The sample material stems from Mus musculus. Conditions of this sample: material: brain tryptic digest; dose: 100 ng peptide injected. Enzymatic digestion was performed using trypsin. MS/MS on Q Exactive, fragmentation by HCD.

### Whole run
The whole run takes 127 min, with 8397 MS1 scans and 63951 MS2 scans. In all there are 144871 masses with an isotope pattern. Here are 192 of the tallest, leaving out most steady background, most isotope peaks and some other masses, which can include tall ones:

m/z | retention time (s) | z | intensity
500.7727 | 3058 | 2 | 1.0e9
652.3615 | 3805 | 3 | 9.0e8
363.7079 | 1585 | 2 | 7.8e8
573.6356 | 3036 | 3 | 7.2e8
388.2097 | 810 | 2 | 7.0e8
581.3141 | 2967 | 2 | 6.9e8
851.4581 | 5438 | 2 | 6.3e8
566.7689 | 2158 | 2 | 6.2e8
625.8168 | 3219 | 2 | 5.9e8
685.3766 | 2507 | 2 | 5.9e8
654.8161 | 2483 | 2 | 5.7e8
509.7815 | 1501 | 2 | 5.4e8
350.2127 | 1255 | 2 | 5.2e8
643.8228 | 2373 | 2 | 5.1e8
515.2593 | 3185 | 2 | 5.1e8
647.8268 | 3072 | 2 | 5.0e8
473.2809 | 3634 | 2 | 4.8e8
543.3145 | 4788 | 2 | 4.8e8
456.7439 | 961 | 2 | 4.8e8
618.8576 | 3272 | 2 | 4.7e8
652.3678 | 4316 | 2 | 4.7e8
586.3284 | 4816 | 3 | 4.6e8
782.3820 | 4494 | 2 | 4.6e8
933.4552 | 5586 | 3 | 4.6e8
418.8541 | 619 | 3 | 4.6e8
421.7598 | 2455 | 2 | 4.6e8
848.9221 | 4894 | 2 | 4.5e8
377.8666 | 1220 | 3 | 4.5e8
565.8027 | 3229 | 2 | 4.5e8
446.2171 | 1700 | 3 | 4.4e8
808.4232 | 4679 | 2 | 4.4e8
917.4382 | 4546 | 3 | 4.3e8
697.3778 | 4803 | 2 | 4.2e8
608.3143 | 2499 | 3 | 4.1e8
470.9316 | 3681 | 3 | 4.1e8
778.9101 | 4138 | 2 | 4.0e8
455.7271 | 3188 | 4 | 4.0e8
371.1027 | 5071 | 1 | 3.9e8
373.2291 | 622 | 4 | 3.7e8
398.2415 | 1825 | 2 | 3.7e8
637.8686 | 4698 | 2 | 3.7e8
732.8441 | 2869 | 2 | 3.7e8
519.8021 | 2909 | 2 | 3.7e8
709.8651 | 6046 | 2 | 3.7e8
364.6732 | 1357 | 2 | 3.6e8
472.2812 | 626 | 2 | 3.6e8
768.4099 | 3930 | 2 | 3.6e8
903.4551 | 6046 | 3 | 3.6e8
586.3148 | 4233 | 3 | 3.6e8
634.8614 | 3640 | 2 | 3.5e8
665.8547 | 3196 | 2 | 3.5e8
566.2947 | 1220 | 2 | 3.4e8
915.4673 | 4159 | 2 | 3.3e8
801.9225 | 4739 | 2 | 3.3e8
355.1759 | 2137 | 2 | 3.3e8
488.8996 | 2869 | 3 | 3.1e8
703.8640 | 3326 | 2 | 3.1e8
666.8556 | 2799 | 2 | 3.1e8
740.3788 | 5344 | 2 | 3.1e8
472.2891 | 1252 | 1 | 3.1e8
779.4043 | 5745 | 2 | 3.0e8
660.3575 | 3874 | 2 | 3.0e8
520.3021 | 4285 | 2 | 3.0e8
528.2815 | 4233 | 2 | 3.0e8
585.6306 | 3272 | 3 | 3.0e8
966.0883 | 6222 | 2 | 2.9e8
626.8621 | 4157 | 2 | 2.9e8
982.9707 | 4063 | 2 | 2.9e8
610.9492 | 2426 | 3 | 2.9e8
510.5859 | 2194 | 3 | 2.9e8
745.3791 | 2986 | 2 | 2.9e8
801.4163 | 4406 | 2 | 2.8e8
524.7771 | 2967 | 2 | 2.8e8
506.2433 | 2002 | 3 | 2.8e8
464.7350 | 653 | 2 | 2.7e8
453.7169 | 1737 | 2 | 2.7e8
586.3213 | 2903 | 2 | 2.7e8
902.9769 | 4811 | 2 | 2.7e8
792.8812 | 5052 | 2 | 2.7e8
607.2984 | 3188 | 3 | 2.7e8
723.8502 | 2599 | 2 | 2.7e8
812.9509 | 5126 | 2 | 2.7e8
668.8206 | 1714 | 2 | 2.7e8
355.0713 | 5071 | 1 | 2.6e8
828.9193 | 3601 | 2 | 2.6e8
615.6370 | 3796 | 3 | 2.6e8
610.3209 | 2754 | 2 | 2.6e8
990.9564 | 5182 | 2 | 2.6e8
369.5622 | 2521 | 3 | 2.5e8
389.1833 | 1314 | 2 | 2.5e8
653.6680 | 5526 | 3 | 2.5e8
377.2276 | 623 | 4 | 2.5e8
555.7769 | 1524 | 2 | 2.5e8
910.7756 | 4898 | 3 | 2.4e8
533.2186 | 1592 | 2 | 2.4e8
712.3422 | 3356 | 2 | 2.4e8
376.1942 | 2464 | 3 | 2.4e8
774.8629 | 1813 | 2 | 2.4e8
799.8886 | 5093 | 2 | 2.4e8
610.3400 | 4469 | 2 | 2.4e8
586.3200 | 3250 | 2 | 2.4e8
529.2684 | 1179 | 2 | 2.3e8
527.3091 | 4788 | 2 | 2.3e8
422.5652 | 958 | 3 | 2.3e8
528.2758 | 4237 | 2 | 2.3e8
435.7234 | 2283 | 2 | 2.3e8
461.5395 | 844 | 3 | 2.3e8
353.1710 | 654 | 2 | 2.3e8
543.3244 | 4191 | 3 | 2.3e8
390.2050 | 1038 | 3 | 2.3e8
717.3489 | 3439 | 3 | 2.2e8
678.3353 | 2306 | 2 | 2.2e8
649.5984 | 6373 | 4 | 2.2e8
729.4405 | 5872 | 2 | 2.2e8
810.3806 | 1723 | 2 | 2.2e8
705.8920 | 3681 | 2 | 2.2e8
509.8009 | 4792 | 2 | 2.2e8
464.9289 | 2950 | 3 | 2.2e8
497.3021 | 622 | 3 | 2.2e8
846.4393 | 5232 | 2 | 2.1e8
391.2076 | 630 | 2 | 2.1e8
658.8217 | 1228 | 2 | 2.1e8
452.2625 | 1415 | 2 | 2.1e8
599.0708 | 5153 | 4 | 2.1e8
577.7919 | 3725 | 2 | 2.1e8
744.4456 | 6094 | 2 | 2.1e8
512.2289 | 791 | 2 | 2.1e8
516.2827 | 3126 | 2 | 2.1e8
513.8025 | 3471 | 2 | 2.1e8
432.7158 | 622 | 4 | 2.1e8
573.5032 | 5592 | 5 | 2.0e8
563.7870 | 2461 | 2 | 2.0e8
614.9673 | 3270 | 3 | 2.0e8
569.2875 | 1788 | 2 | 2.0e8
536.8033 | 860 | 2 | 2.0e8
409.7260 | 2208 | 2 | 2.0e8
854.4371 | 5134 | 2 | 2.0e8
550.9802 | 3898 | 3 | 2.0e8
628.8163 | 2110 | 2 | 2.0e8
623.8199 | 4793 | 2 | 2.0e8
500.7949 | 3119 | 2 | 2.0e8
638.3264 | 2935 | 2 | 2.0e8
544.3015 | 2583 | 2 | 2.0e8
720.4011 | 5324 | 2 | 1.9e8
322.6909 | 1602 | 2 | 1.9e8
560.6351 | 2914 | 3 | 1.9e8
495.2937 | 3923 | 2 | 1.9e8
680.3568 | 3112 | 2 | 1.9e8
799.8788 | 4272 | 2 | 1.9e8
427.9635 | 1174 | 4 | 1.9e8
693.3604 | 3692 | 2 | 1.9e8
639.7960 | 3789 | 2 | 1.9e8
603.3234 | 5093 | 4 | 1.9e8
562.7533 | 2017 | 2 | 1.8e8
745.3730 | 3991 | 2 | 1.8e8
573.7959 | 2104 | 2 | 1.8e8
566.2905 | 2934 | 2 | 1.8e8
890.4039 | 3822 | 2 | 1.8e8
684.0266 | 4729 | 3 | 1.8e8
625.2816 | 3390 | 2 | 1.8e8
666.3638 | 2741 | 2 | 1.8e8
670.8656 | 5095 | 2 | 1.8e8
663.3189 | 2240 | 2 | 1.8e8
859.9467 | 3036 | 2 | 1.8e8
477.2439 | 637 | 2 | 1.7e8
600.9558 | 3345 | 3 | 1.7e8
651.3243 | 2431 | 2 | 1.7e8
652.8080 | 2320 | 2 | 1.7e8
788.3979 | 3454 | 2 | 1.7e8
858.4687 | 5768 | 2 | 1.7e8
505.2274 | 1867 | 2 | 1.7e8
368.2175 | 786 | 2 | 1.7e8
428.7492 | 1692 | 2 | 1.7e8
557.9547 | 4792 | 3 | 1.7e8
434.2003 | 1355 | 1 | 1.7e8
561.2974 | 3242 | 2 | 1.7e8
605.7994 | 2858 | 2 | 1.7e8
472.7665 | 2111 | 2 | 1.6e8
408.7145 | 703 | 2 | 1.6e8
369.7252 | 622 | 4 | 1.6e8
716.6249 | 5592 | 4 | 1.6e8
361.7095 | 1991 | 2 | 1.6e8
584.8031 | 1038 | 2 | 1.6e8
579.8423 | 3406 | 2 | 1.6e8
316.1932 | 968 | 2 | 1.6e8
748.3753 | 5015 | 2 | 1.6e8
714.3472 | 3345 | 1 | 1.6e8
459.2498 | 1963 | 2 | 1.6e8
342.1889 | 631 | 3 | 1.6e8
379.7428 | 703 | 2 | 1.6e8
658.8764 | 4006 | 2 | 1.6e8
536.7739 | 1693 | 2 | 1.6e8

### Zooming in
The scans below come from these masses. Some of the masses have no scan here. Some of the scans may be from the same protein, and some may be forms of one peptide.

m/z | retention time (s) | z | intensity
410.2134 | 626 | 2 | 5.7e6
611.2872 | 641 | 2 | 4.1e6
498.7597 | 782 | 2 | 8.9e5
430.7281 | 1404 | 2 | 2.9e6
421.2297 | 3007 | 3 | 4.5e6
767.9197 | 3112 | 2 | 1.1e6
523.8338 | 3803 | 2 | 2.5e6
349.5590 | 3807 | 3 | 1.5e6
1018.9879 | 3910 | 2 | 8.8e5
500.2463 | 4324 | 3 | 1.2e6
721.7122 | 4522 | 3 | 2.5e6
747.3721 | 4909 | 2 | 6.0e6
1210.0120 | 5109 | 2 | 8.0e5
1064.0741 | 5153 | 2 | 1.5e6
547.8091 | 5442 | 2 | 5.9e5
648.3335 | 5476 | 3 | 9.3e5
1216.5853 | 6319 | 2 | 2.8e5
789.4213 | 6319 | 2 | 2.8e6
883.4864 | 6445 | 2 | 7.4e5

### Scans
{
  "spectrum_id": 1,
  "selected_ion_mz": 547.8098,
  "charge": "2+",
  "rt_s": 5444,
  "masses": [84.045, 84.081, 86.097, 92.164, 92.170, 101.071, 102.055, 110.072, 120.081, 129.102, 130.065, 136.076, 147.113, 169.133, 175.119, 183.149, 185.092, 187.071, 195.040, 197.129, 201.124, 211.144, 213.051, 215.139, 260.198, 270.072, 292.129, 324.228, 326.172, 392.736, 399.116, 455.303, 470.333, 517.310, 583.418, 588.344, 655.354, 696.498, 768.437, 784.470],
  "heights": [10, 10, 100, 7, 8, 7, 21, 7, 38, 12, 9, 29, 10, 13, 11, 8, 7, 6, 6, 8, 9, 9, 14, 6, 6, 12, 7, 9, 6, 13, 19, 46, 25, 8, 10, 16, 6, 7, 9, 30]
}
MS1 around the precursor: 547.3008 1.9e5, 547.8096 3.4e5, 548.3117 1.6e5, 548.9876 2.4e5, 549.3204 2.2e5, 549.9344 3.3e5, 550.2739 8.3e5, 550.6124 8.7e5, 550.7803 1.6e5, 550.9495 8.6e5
Fragment annotation: y1 147.11 | y2 260.20 | y4 470.33 | y5 583.42 | y6 696.50 | b2 213.05 | b3 270.07 | b4 399.12 | y1-18 129.10 | b2-18 195.04 | int(LLP) 324.23 | immonium E-18 84.05 | immonium K-17 84.08 | immonium L/I 86.10 | immonium E 102.06
Top hit: DN(-17.03)GELLPILK
Estimated confidence: moderate, 75%
Source protein: Glutaredoxin-3 (Glrx3, Q9CQM9), if the peptide is right

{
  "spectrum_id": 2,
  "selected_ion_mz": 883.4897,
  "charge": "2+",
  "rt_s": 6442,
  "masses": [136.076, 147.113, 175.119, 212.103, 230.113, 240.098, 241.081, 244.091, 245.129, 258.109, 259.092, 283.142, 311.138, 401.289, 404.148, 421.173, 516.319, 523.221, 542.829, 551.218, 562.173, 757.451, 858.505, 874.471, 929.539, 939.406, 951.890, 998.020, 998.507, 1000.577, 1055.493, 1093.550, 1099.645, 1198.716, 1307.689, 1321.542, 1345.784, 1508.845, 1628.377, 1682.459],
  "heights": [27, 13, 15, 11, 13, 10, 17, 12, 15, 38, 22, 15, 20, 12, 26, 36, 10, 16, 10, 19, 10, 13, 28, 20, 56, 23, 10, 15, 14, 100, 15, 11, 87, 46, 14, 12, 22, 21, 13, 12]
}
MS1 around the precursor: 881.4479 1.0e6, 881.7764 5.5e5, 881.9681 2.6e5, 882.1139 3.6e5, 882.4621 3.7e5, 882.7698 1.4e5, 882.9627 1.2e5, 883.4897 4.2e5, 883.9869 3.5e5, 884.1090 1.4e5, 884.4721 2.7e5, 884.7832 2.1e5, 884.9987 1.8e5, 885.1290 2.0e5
Fragment annotation: y1 175.12 | y3 401.29 | y4 516.32 | y6 757.45 | y7 858.51 | y8 929.54 | y9 1000.58 | y10 1099.65 | y11 1198.72 | y12 1345.78 | y13 1508.85 | b2 258.11 | b3 421.17 | b2-18 240.10 | b2-17 241.08 | b3-17 404.15 | b4-17 551.22 | a2 230.11 | parent-18^2 874.47 | int(QD) 244.09 | int(YF-28) 283.14 | int(YF) 311.14 | immonium Y 136.08
Top hit: QEYFVVAATLQDIIR
Estimated confidence: high, 90%
Source protein: Glycogen phosphorylase, brain form (Pygb, Q8CI94) (or a close relative)

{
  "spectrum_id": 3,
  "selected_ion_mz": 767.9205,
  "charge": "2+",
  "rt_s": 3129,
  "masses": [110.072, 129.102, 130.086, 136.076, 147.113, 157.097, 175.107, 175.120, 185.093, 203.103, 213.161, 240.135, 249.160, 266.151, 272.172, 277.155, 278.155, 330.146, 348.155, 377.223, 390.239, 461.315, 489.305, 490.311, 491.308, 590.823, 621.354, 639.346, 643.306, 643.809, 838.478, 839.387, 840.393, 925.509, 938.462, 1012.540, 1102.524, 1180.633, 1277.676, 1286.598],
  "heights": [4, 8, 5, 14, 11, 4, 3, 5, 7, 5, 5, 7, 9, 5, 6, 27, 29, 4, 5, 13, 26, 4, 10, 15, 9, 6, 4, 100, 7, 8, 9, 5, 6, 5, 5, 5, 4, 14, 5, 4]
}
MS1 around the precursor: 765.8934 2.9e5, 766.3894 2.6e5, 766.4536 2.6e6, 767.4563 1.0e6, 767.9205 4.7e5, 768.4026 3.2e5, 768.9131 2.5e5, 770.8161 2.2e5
Fragment annotation: y1 175.12 | y2 272.17 | y8 838.48 | y9 925.51 | y10 1012.54 | y12 1180.63 | y12^2 590.82 | y13 1277.68 | y13^2 639.35 | b3-18 240.14 | int(PPA) 266.15
Top hit: GSLPPASSPTSPALPR
Estimated confidence: high, 90%
Source protein: SH3 and multiple ankyrin repeat domains protein 1 (Shank1, D3YZU1)

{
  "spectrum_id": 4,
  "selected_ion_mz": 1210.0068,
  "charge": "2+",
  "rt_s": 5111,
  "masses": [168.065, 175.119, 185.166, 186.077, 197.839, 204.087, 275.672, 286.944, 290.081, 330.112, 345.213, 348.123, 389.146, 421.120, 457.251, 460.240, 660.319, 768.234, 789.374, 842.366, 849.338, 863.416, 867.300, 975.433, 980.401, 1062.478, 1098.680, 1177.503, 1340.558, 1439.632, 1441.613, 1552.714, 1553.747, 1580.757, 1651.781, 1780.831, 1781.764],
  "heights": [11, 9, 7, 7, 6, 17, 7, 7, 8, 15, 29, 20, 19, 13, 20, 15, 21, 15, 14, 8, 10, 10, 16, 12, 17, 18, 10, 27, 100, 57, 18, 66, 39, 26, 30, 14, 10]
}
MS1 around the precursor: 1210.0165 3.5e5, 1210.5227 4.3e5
Fragment annotation: y3 345.21 | y4 460.24 | y6 660.32 | y7 789.37 | y8 975.43 | y9 1062.48 | y10 1177.50 | y11 1340.56 | y12 1439.63 | y13 1552.71 | y14 1651.78 | y15 1780.83 | b3 348.12 | b6 768.23 | b7 867.30 | b8 980.40 | b3-18 330.11 | int(C(+57.02)E) 290.08 | int(C(+57.02)EV) 389.15 | int(EMC(+57.02)) 421.12
Top hit: MSEMC(+57.02)EVLVYDSWEAEDPTK
Estimated confidence: very high, 99%
Source protein: NADH dehydrogenase [ubiquinone] 1 alpha subcomplex subunit 10, mitochondrial (Ndufa10, Q99LC3)

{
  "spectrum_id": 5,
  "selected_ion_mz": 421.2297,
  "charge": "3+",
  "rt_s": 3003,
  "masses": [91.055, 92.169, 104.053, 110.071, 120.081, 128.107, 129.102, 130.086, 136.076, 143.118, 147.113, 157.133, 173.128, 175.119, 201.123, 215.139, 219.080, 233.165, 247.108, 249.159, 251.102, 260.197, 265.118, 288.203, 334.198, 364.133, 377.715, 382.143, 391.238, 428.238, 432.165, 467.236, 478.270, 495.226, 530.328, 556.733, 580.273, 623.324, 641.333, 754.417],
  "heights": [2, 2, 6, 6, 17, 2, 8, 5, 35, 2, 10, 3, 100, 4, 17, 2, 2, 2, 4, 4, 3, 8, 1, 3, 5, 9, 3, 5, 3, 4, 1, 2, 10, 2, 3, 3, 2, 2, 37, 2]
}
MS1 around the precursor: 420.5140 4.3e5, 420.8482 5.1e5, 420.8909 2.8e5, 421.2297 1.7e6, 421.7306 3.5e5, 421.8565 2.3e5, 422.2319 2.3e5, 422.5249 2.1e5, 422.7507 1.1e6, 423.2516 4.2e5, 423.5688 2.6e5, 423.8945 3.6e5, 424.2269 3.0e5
Fragment annotation: y1 147.11 | y2 260.20 | y3 391.24 | y4 478.27 | y5 641.33 | y6 754.42 | y6^2 377.72 | y1-18 129.10 | y1-17 130.09 | y5-18 623.32 | a2 265.12 | int(YSM-18) 364.13 | int(YSM) 382.14 | int(LYSM) 495.23 | immonium M 104.05 | immonium Y 136.08
Top hit: YEKSLYSMIK
Estimated confidence: high, 90%
Source protein: Annexin A6 (Anxa6, P14824)

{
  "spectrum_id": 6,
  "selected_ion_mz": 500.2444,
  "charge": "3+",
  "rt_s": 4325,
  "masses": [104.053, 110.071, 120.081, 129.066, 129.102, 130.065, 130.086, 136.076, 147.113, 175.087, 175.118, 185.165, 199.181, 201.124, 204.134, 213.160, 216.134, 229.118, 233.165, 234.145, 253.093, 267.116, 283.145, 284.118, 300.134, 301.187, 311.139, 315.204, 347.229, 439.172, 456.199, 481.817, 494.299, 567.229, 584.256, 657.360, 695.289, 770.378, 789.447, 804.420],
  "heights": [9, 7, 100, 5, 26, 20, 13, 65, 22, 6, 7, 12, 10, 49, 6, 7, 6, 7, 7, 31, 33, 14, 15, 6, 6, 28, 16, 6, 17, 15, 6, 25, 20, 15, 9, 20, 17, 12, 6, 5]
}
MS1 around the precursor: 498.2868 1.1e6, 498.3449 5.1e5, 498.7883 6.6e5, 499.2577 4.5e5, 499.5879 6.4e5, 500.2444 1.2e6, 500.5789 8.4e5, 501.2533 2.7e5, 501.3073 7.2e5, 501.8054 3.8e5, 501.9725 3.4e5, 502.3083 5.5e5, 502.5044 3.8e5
Fragment annotation: y1 147.11 | y2 234.15 | y3 347.23 | y4 494.30 | y5 657.36 | y6 804.42 | b2 253.09 | b3 439.17 | b4 567.23 | b4^2 284.12 | b5 695.29 | y1-18 129.10 | y1-17 130.09 | y2-18 216.13 | int(LS) 201.12 | int(FY-28) 283.15 | int(FY) 311.14 | immonium H 110.07 | immonium F 120.08 | immonium Y 136.08
Top hit: DHWQQFYFLSK
Estimated confidence: very high, 99%
Source protein: F-box only protein 2 (Fbxo2, Q80UW2)

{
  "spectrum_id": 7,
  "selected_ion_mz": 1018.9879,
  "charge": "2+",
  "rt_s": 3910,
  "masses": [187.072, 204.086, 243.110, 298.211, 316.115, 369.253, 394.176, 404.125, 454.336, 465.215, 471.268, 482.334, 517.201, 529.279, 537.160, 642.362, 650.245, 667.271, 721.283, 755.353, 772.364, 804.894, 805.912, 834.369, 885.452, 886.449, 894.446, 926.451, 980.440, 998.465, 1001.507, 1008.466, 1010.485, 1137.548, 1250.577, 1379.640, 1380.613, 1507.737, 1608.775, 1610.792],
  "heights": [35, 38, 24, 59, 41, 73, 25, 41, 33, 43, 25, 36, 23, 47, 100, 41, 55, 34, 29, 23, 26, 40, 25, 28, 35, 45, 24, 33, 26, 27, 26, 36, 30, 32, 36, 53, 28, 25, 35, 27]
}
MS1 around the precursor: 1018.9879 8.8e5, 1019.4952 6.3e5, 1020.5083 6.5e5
Fragment annotation: y3 394.18 | y4 465.22 | y6 667.27 | y9 1008.47 | y12 1379.64 | y13 1507.74 | y14 1608.78 | y14^2 804.89 | b2 187.07 | b3 316.12 | y6-17 650.25 | parent-17^2 1010.49
Top hit: GEEITKEEIDILSDAC(+57.02)SK
Estimated confidence: very high, 99%
Source protein: Mitochondrial proton/calcium exchanger protein (Letm1, Q9Z2I0)

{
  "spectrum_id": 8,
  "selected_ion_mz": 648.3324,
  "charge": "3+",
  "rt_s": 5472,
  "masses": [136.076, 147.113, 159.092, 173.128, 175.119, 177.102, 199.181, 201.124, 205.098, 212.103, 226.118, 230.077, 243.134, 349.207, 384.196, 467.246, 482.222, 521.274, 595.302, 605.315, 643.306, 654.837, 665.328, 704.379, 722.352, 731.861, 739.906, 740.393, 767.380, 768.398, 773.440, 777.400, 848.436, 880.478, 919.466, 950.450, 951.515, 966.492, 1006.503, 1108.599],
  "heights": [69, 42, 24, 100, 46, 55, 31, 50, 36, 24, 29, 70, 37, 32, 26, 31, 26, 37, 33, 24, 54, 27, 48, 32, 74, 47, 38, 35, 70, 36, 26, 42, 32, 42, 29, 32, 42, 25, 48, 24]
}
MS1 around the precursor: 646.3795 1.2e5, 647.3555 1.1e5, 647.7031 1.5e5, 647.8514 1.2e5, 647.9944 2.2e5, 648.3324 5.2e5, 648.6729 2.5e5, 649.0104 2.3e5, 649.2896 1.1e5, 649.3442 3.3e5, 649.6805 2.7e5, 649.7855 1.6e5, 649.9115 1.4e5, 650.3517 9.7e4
Fragment annotation: y1 147.11 | y4 521.27 | y6 665.33 | y7 722.35 | y9 950.45 | b4 482.22 | b5 595.30 | b7 767.38 | b7^2 384.20 | b8 880.48 | b10 1108.60 | immonium Y 136.08
Top hit: HC(+57.02)LALTALLDLGGSPNYK
Estimated confidence: high, 90%
Source protein: SH3 and multiple ankyrin repeat domains protein 1 (Shank1, D3YZU1)

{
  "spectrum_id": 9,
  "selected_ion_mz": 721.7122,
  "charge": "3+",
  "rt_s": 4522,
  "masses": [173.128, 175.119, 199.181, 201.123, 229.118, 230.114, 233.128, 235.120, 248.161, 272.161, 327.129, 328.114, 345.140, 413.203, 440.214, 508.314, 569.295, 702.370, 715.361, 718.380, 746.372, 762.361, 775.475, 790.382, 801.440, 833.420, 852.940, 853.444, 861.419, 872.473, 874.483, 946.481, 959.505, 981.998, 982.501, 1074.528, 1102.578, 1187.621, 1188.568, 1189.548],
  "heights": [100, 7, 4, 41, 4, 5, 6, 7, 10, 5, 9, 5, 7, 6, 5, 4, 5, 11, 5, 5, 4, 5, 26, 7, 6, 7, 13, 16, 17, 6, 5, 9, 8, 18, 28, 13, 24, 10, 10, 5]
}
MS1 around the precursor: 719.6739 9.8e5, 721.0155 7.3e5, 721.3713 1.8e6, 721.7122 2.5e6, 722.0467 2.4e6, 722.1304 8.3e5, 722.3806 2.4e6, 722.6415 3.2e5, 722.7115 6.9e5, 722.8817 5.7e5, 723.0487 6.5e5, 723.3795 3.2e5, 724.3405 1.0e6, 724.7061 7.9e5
Fragment annotation: y2 248.16 | y4 508.31 | y7 775.48 | y10 1102.58 | y13^2 718.38 | y18^2 946.48 | y19^2 982.00 | b2 201.12 | b3 272.16 | a2 173.13 | int(ID) 229.12 | int(PH) 235.12 | int(DNP) 327.13 | int(PDD) 328.11 | int(IDNP) 440.21 | y19^2 13C 982.50
Top hit: SIAGGIDNPHVPDDPGIFITK
Estimated confidence: high, 90%
Source protein: Disks large homolog 3 (Dlg3, P70175)

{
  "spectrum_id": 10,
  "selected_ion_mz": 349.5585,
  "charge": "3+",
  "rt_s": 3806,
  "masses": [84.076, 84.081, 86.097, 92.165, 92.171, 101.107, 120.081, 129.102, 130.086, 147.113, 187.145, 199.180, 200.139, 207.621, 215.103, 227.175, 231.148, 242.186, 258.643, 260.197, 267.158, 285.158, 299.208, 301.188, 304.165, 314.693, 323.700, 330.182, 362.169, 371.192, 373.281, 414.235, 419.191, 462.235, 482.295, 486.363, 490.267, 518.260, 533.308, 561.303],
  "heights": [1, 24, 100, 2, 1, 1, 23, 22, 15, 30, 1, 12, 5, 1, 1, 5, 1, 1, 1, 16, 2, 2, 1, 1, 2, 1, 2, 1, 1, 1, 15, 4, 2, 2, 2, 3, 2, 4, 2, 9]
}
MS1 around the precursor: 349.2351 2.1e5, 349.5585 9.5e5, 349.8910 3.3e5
Fragment annotation: y1 147.11 | y2 260.20 | y3 373.28 | y3^2 187.15 | y4 486.36 | b2 200.14 | b3 299.21 | b4 414.24 | b4^2 207.62 | b5 561.30 | y1-18 129.10 | y1-17 130.09 | y2-18 242.19 | a5 533.31 | int(IL-28) 199.18 | int(VD) 215.10 | int(IL) 227.18 | int(VDF) 362.17 | int(KVDF) 490.27 | immonium K-17 84.08 | immonium L/I 86.10 | immonium K 101.11 | immonium F 120.08
Top hit: AKVDFILLK
Estimated confidence: very high, 99%
Source protein: Tenascin-R (Tnr, Q8BYI9)

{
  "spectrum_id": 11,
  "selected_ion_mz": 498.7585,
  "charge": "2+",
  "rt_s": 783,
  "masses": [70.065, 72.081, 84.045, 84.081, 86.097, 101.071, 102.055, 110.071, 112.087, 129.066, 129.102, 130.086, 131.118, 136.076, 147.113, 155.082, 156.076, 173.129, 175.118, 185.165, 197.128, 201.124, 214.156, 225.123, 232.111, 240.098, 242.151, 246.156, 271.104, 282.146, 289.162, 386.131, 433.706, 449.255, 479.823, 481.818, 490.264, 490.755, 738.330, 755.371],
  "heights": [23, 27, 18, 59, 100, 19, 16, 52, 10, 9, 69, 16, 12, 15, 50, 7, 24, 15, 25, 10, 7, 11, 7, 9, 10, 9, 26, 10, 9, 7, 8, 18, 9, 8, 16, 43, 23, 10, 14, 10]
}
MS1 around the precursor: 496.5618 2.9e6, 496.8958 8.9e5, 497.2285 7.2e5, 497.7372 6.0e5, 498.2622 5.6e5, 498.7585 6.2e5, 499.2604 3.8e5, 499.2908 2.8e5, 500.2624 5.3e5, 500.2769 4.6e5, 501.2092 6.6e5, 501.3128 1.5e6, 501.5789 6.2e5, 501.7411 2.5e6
Fragment annotation: -
Top hit: unidentified

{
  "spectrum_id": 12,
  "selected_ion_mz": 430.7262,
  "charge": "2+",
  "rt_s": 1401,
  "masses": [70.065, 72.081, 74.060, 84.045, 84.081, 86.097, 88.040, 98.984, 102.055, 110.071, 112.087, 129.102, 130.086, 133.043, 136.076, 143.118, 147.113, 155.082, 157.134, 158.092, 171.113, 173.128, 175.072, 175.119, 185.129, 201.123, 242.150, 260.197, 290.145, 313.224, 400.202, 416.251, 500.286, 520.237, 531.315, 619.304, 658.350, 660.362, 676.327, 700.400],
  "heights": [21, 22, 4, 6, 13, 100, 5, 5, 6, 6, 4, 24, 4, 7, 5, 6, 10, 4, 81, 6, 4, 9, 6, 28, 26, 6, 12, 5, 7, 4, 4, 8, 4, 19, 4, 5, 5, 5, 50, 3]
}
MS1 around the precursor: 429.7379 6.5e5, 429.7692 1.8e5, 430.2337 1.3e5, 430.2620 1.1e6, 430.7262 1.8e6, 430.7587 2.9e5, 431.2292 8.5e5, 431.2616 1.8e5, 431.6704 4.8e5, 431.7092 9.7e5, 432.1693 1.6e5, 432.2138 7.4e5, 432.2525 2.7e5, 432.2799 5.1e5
Fragment annotation: y1 175.12 | y2 290.15 | y4 520.24 | y5 619.30 | y6 676.33 | b2 185.13 | b3 242.15 | y1-17 158.09 | a2 157.13 | int(LG-28) 143.12 | int(LG) 171.11 | int(VT-28) 173.13 | int(VT) 201.12 | immonium V 72.08 | immonium T 74.06 | immonium E-18 84.05 | immonium L/I 86.10 | immonium D 88.04 | immonium E 102.06 | immonium R-17 112.09
Top hit: ALGVTEDR
Estimated confidence: very high, 99%
Source protein: Mitochondrial proton/calcium exchanger protein (Letm1, Q9Z2I0)

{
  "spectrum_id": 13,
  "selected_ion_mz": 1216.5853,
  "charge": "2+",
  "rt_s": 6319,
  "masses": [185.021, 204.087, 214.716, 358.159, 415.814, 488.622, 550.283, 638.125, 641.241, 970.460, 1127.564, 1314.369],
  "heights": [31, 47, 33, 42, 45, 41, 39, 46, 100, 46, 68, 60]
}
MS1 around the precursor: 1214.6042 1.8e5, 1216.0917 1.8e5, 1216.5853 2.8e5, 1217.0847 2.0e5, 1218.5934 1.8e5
Fragment annotation: y7 970.46 | b10 1127.56
Top hit: VEDVEALDQKGYNAREFYER picked at isotope +1
Estimated confidence: very low, 30%
Alternative assignments: VEDVEALDQKGYN(+0.98)AREFYER (very low, 15%)
The extra dalton could be deamidation or an isotope peak.
Source protein: Glycogen phosphorylase, brain form (Pygb, Q8CI94), if the peptide is right

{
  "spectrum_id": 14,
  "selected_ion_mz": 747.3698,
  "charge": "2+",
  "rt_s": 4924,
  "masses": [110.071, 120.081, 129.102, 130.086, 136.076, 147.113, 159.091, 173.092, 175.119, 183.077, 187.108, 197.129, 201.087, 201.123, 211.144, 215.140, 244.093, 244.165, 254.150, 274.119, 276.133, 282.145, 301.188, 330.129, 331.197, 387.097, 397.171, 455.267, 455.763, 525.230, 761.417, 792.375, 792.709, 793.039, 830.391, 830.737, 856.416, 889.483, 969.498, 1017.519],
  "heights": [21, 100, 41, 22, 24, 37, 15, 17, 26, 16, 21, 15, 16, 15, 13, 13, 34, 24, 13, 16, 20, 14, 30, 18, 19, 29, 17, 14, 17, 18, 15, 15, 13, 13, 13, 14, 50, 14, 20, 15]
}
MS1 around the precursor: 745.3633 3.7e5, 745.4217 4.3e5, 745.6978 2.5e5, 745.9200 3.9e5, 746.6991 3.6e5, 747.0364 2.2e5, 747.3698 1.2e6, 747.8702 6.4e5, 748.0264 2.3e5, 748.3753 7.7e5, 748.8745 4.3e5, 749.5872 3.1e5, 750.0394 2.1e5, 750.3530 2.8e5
Fragment annotation: y1 147.11 | y2 244.17 | y3 331.20 | y8 856.42 | y9 969.50 | b2 183.08 | b3 282.15 | b4 397.17 | b5 525.23 | y1-18 129.10 | y1-17 130.09 | a3 254.15 | immonium F 120.08
Top hit: Q(-17.03)AVDQISSGFFSPK
Estimated confidence: low, 55%
Alternative assignments: QAVDQ(-17.03)ISSGFFSPK (very low, 15%)
Positional isomers that this scan does not fully resolve.
Source protein: Glycogen phosphorylase, brain form (Pygb, Q8CI94), if the peptide is right

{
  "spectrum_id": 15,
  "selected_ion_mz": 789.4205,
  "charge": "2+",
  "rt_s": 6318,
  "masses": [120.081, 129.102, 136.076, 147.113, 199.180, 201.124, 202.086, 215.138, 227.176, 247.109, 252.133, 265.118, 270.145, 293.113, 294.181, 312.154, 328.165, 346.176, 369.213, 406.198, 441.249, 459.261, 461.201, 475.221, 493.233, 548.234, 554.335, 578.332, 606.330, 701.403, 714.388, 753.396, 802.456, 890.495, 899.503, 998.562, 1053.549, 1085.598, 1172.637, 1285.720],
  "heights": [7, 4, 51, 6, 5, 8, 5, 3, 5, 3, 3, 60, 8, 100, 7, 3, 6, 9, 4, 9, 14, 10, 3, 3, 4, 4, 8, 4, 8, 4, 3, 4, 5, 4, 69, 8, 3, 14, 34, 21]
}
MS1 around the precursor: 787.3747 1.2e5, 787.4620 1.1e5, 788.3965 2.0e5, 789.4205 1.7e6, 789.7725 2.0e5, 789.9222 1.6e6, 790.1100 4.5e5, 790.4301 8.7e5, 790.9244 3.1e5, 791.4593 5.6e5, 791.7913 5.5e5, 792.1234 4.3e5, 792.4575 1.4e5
Fragment annotation: y1 147.11 | y2 294.18 | y3 441.25 | y4 554.34 | y5 701.40 | y6 802.46 | y7 899.50 | y8 998.56 | y9 1085.60 | y10 1172.64 | y11 1285.72 | b2 293.11 | b3 406.20 | b4 493.23 | y1-18 129.10 | b4-18 475.22 | a2 265.12 | int(IS) 201.12 | int(PTF-18) 328.17 | int(PTF) 346.18 | int(PTFL) 459.26 | int(PTFLF) 606.33 | int(PTFLFF) 753.40 | immonium F 120.08 | immonium Y 136.08
Top hit: YEISSVPTFLFFK
Estimated confidence: very high, 99%
Source protein: Glutaredoxin-3 (Glrx3, Q9CQM9)

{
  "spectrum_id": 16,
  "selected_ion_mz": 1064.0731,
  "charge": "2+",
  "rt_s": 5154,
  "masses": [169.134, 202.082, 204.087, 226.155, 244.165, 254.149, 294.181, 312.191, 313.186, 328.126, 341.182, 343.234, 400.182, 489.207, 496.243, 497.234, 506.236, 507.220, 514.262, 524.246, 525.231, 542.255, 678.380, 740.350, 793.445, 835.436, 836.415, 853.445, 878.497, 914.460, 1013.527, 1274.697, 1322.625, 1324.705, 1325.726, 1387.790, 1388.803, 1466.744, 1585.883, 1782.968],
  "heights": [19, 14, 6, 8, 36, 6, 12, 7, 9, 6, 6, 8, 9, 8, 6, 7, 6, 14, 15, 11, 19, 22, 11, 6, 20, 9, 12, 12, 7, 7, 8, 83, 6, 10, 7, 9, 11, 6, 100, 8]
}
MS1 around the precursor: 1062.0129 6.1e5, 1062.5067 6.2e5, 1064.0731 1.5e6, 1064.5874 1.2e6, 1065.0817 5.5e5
Fragment annotation: y2 244.17 | y3 343.23 | y6 678.38 | y8 878.50 | y12 1274.70 | y13 1387.79 | y15 1585.88 | y15^2 793.45 | b2 202.08 | b6 542.26 | b8 740.35 | b9 853.45 | y2-18 226.16 | b4-18 328.13 | b6-18 524.25 | b6-17 525.23 | b9-18 835.44 | b9-17 836.42 | a6 514.26 | int(GPV) 254.15 | int(PVP) 294.18 | int(PTL) 312.19 | int(SGPV) 341.18 | y13 13C 1388.80
Top hit: NSSGPVPTLPEGITVAYTVPK
Estimated confidence: high, 90%
Source protein: Ubiquitin-like modifier-activating enzyme 5 (Uba5, Q8VE47)

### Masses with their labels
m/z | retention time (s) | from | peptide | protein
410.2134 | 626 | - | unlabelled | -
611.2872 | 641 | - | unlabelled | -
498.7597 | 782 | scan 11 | unlabelled | -
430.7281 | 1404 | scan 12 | ALGVTEDR | Letm1
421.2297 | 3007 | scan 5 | YEKSLYSMIK | Anxa6
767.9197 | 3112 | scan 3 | GSLPPASSPTSPALPR | Shank1
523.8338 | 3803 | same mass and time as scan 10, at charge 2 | AKVDFILLK | Tnr
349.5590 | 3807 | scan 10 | AKVDFILLK | Tnr
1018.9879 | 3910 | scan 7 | GEEITKEEIDILSDAC(+57.02)SK | Letm1
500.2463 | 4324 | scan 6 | DHWQQFYFLSK | Fbxo2
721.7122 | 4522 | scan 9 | SIAGGIDNPHVPDDPGIFITK | Dlg3
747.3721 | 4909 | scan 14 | Q(-17.03)AVDQISSGFFSPK (uncertain) | Pygb, if the peptide is right
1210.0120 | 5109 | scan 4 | MSEMC(+57.02)EVLVYDSWEAEDPTK | Ndufa10
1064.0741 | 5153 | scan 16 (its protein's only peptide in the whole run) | NSSGPVPTLPEGITVAYTVPK | Uba5 (rests on one peptide)
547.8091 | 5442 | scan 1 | DN(-17.03)GELLPILK (uncertain) | Glrx3, if the peptide is right
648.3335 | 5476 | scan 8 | HC(+57.02)LALTALLDLGGSPNYK | Shank1
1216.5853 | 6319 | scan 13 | VEDVEALDQKGYNAREFYER picked at isotope +1 (only a guess) | Pygb, if the peptide is right
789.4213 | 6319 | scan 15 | YEISSVPTFLFFK | Glrx3
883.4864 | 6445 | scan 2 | QEYFVVAATLQDIIR | Pygb (or a close relative)

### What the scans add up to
- Scans 3 and 8: 2 peptides of SH3 and multiple ankyrin repeat domains protein 1 (Shank1, D3YZU1). These scans cover residues 259-276 and 1131-1146 of its 2167 residues.
- Scans 7 and 12: 2 peptides of Mitochondrial proton/calcium exchanger protein (Letm1, Q9Z2I0). These scans cover residues 385-392 and 536-553 of its 738 residues.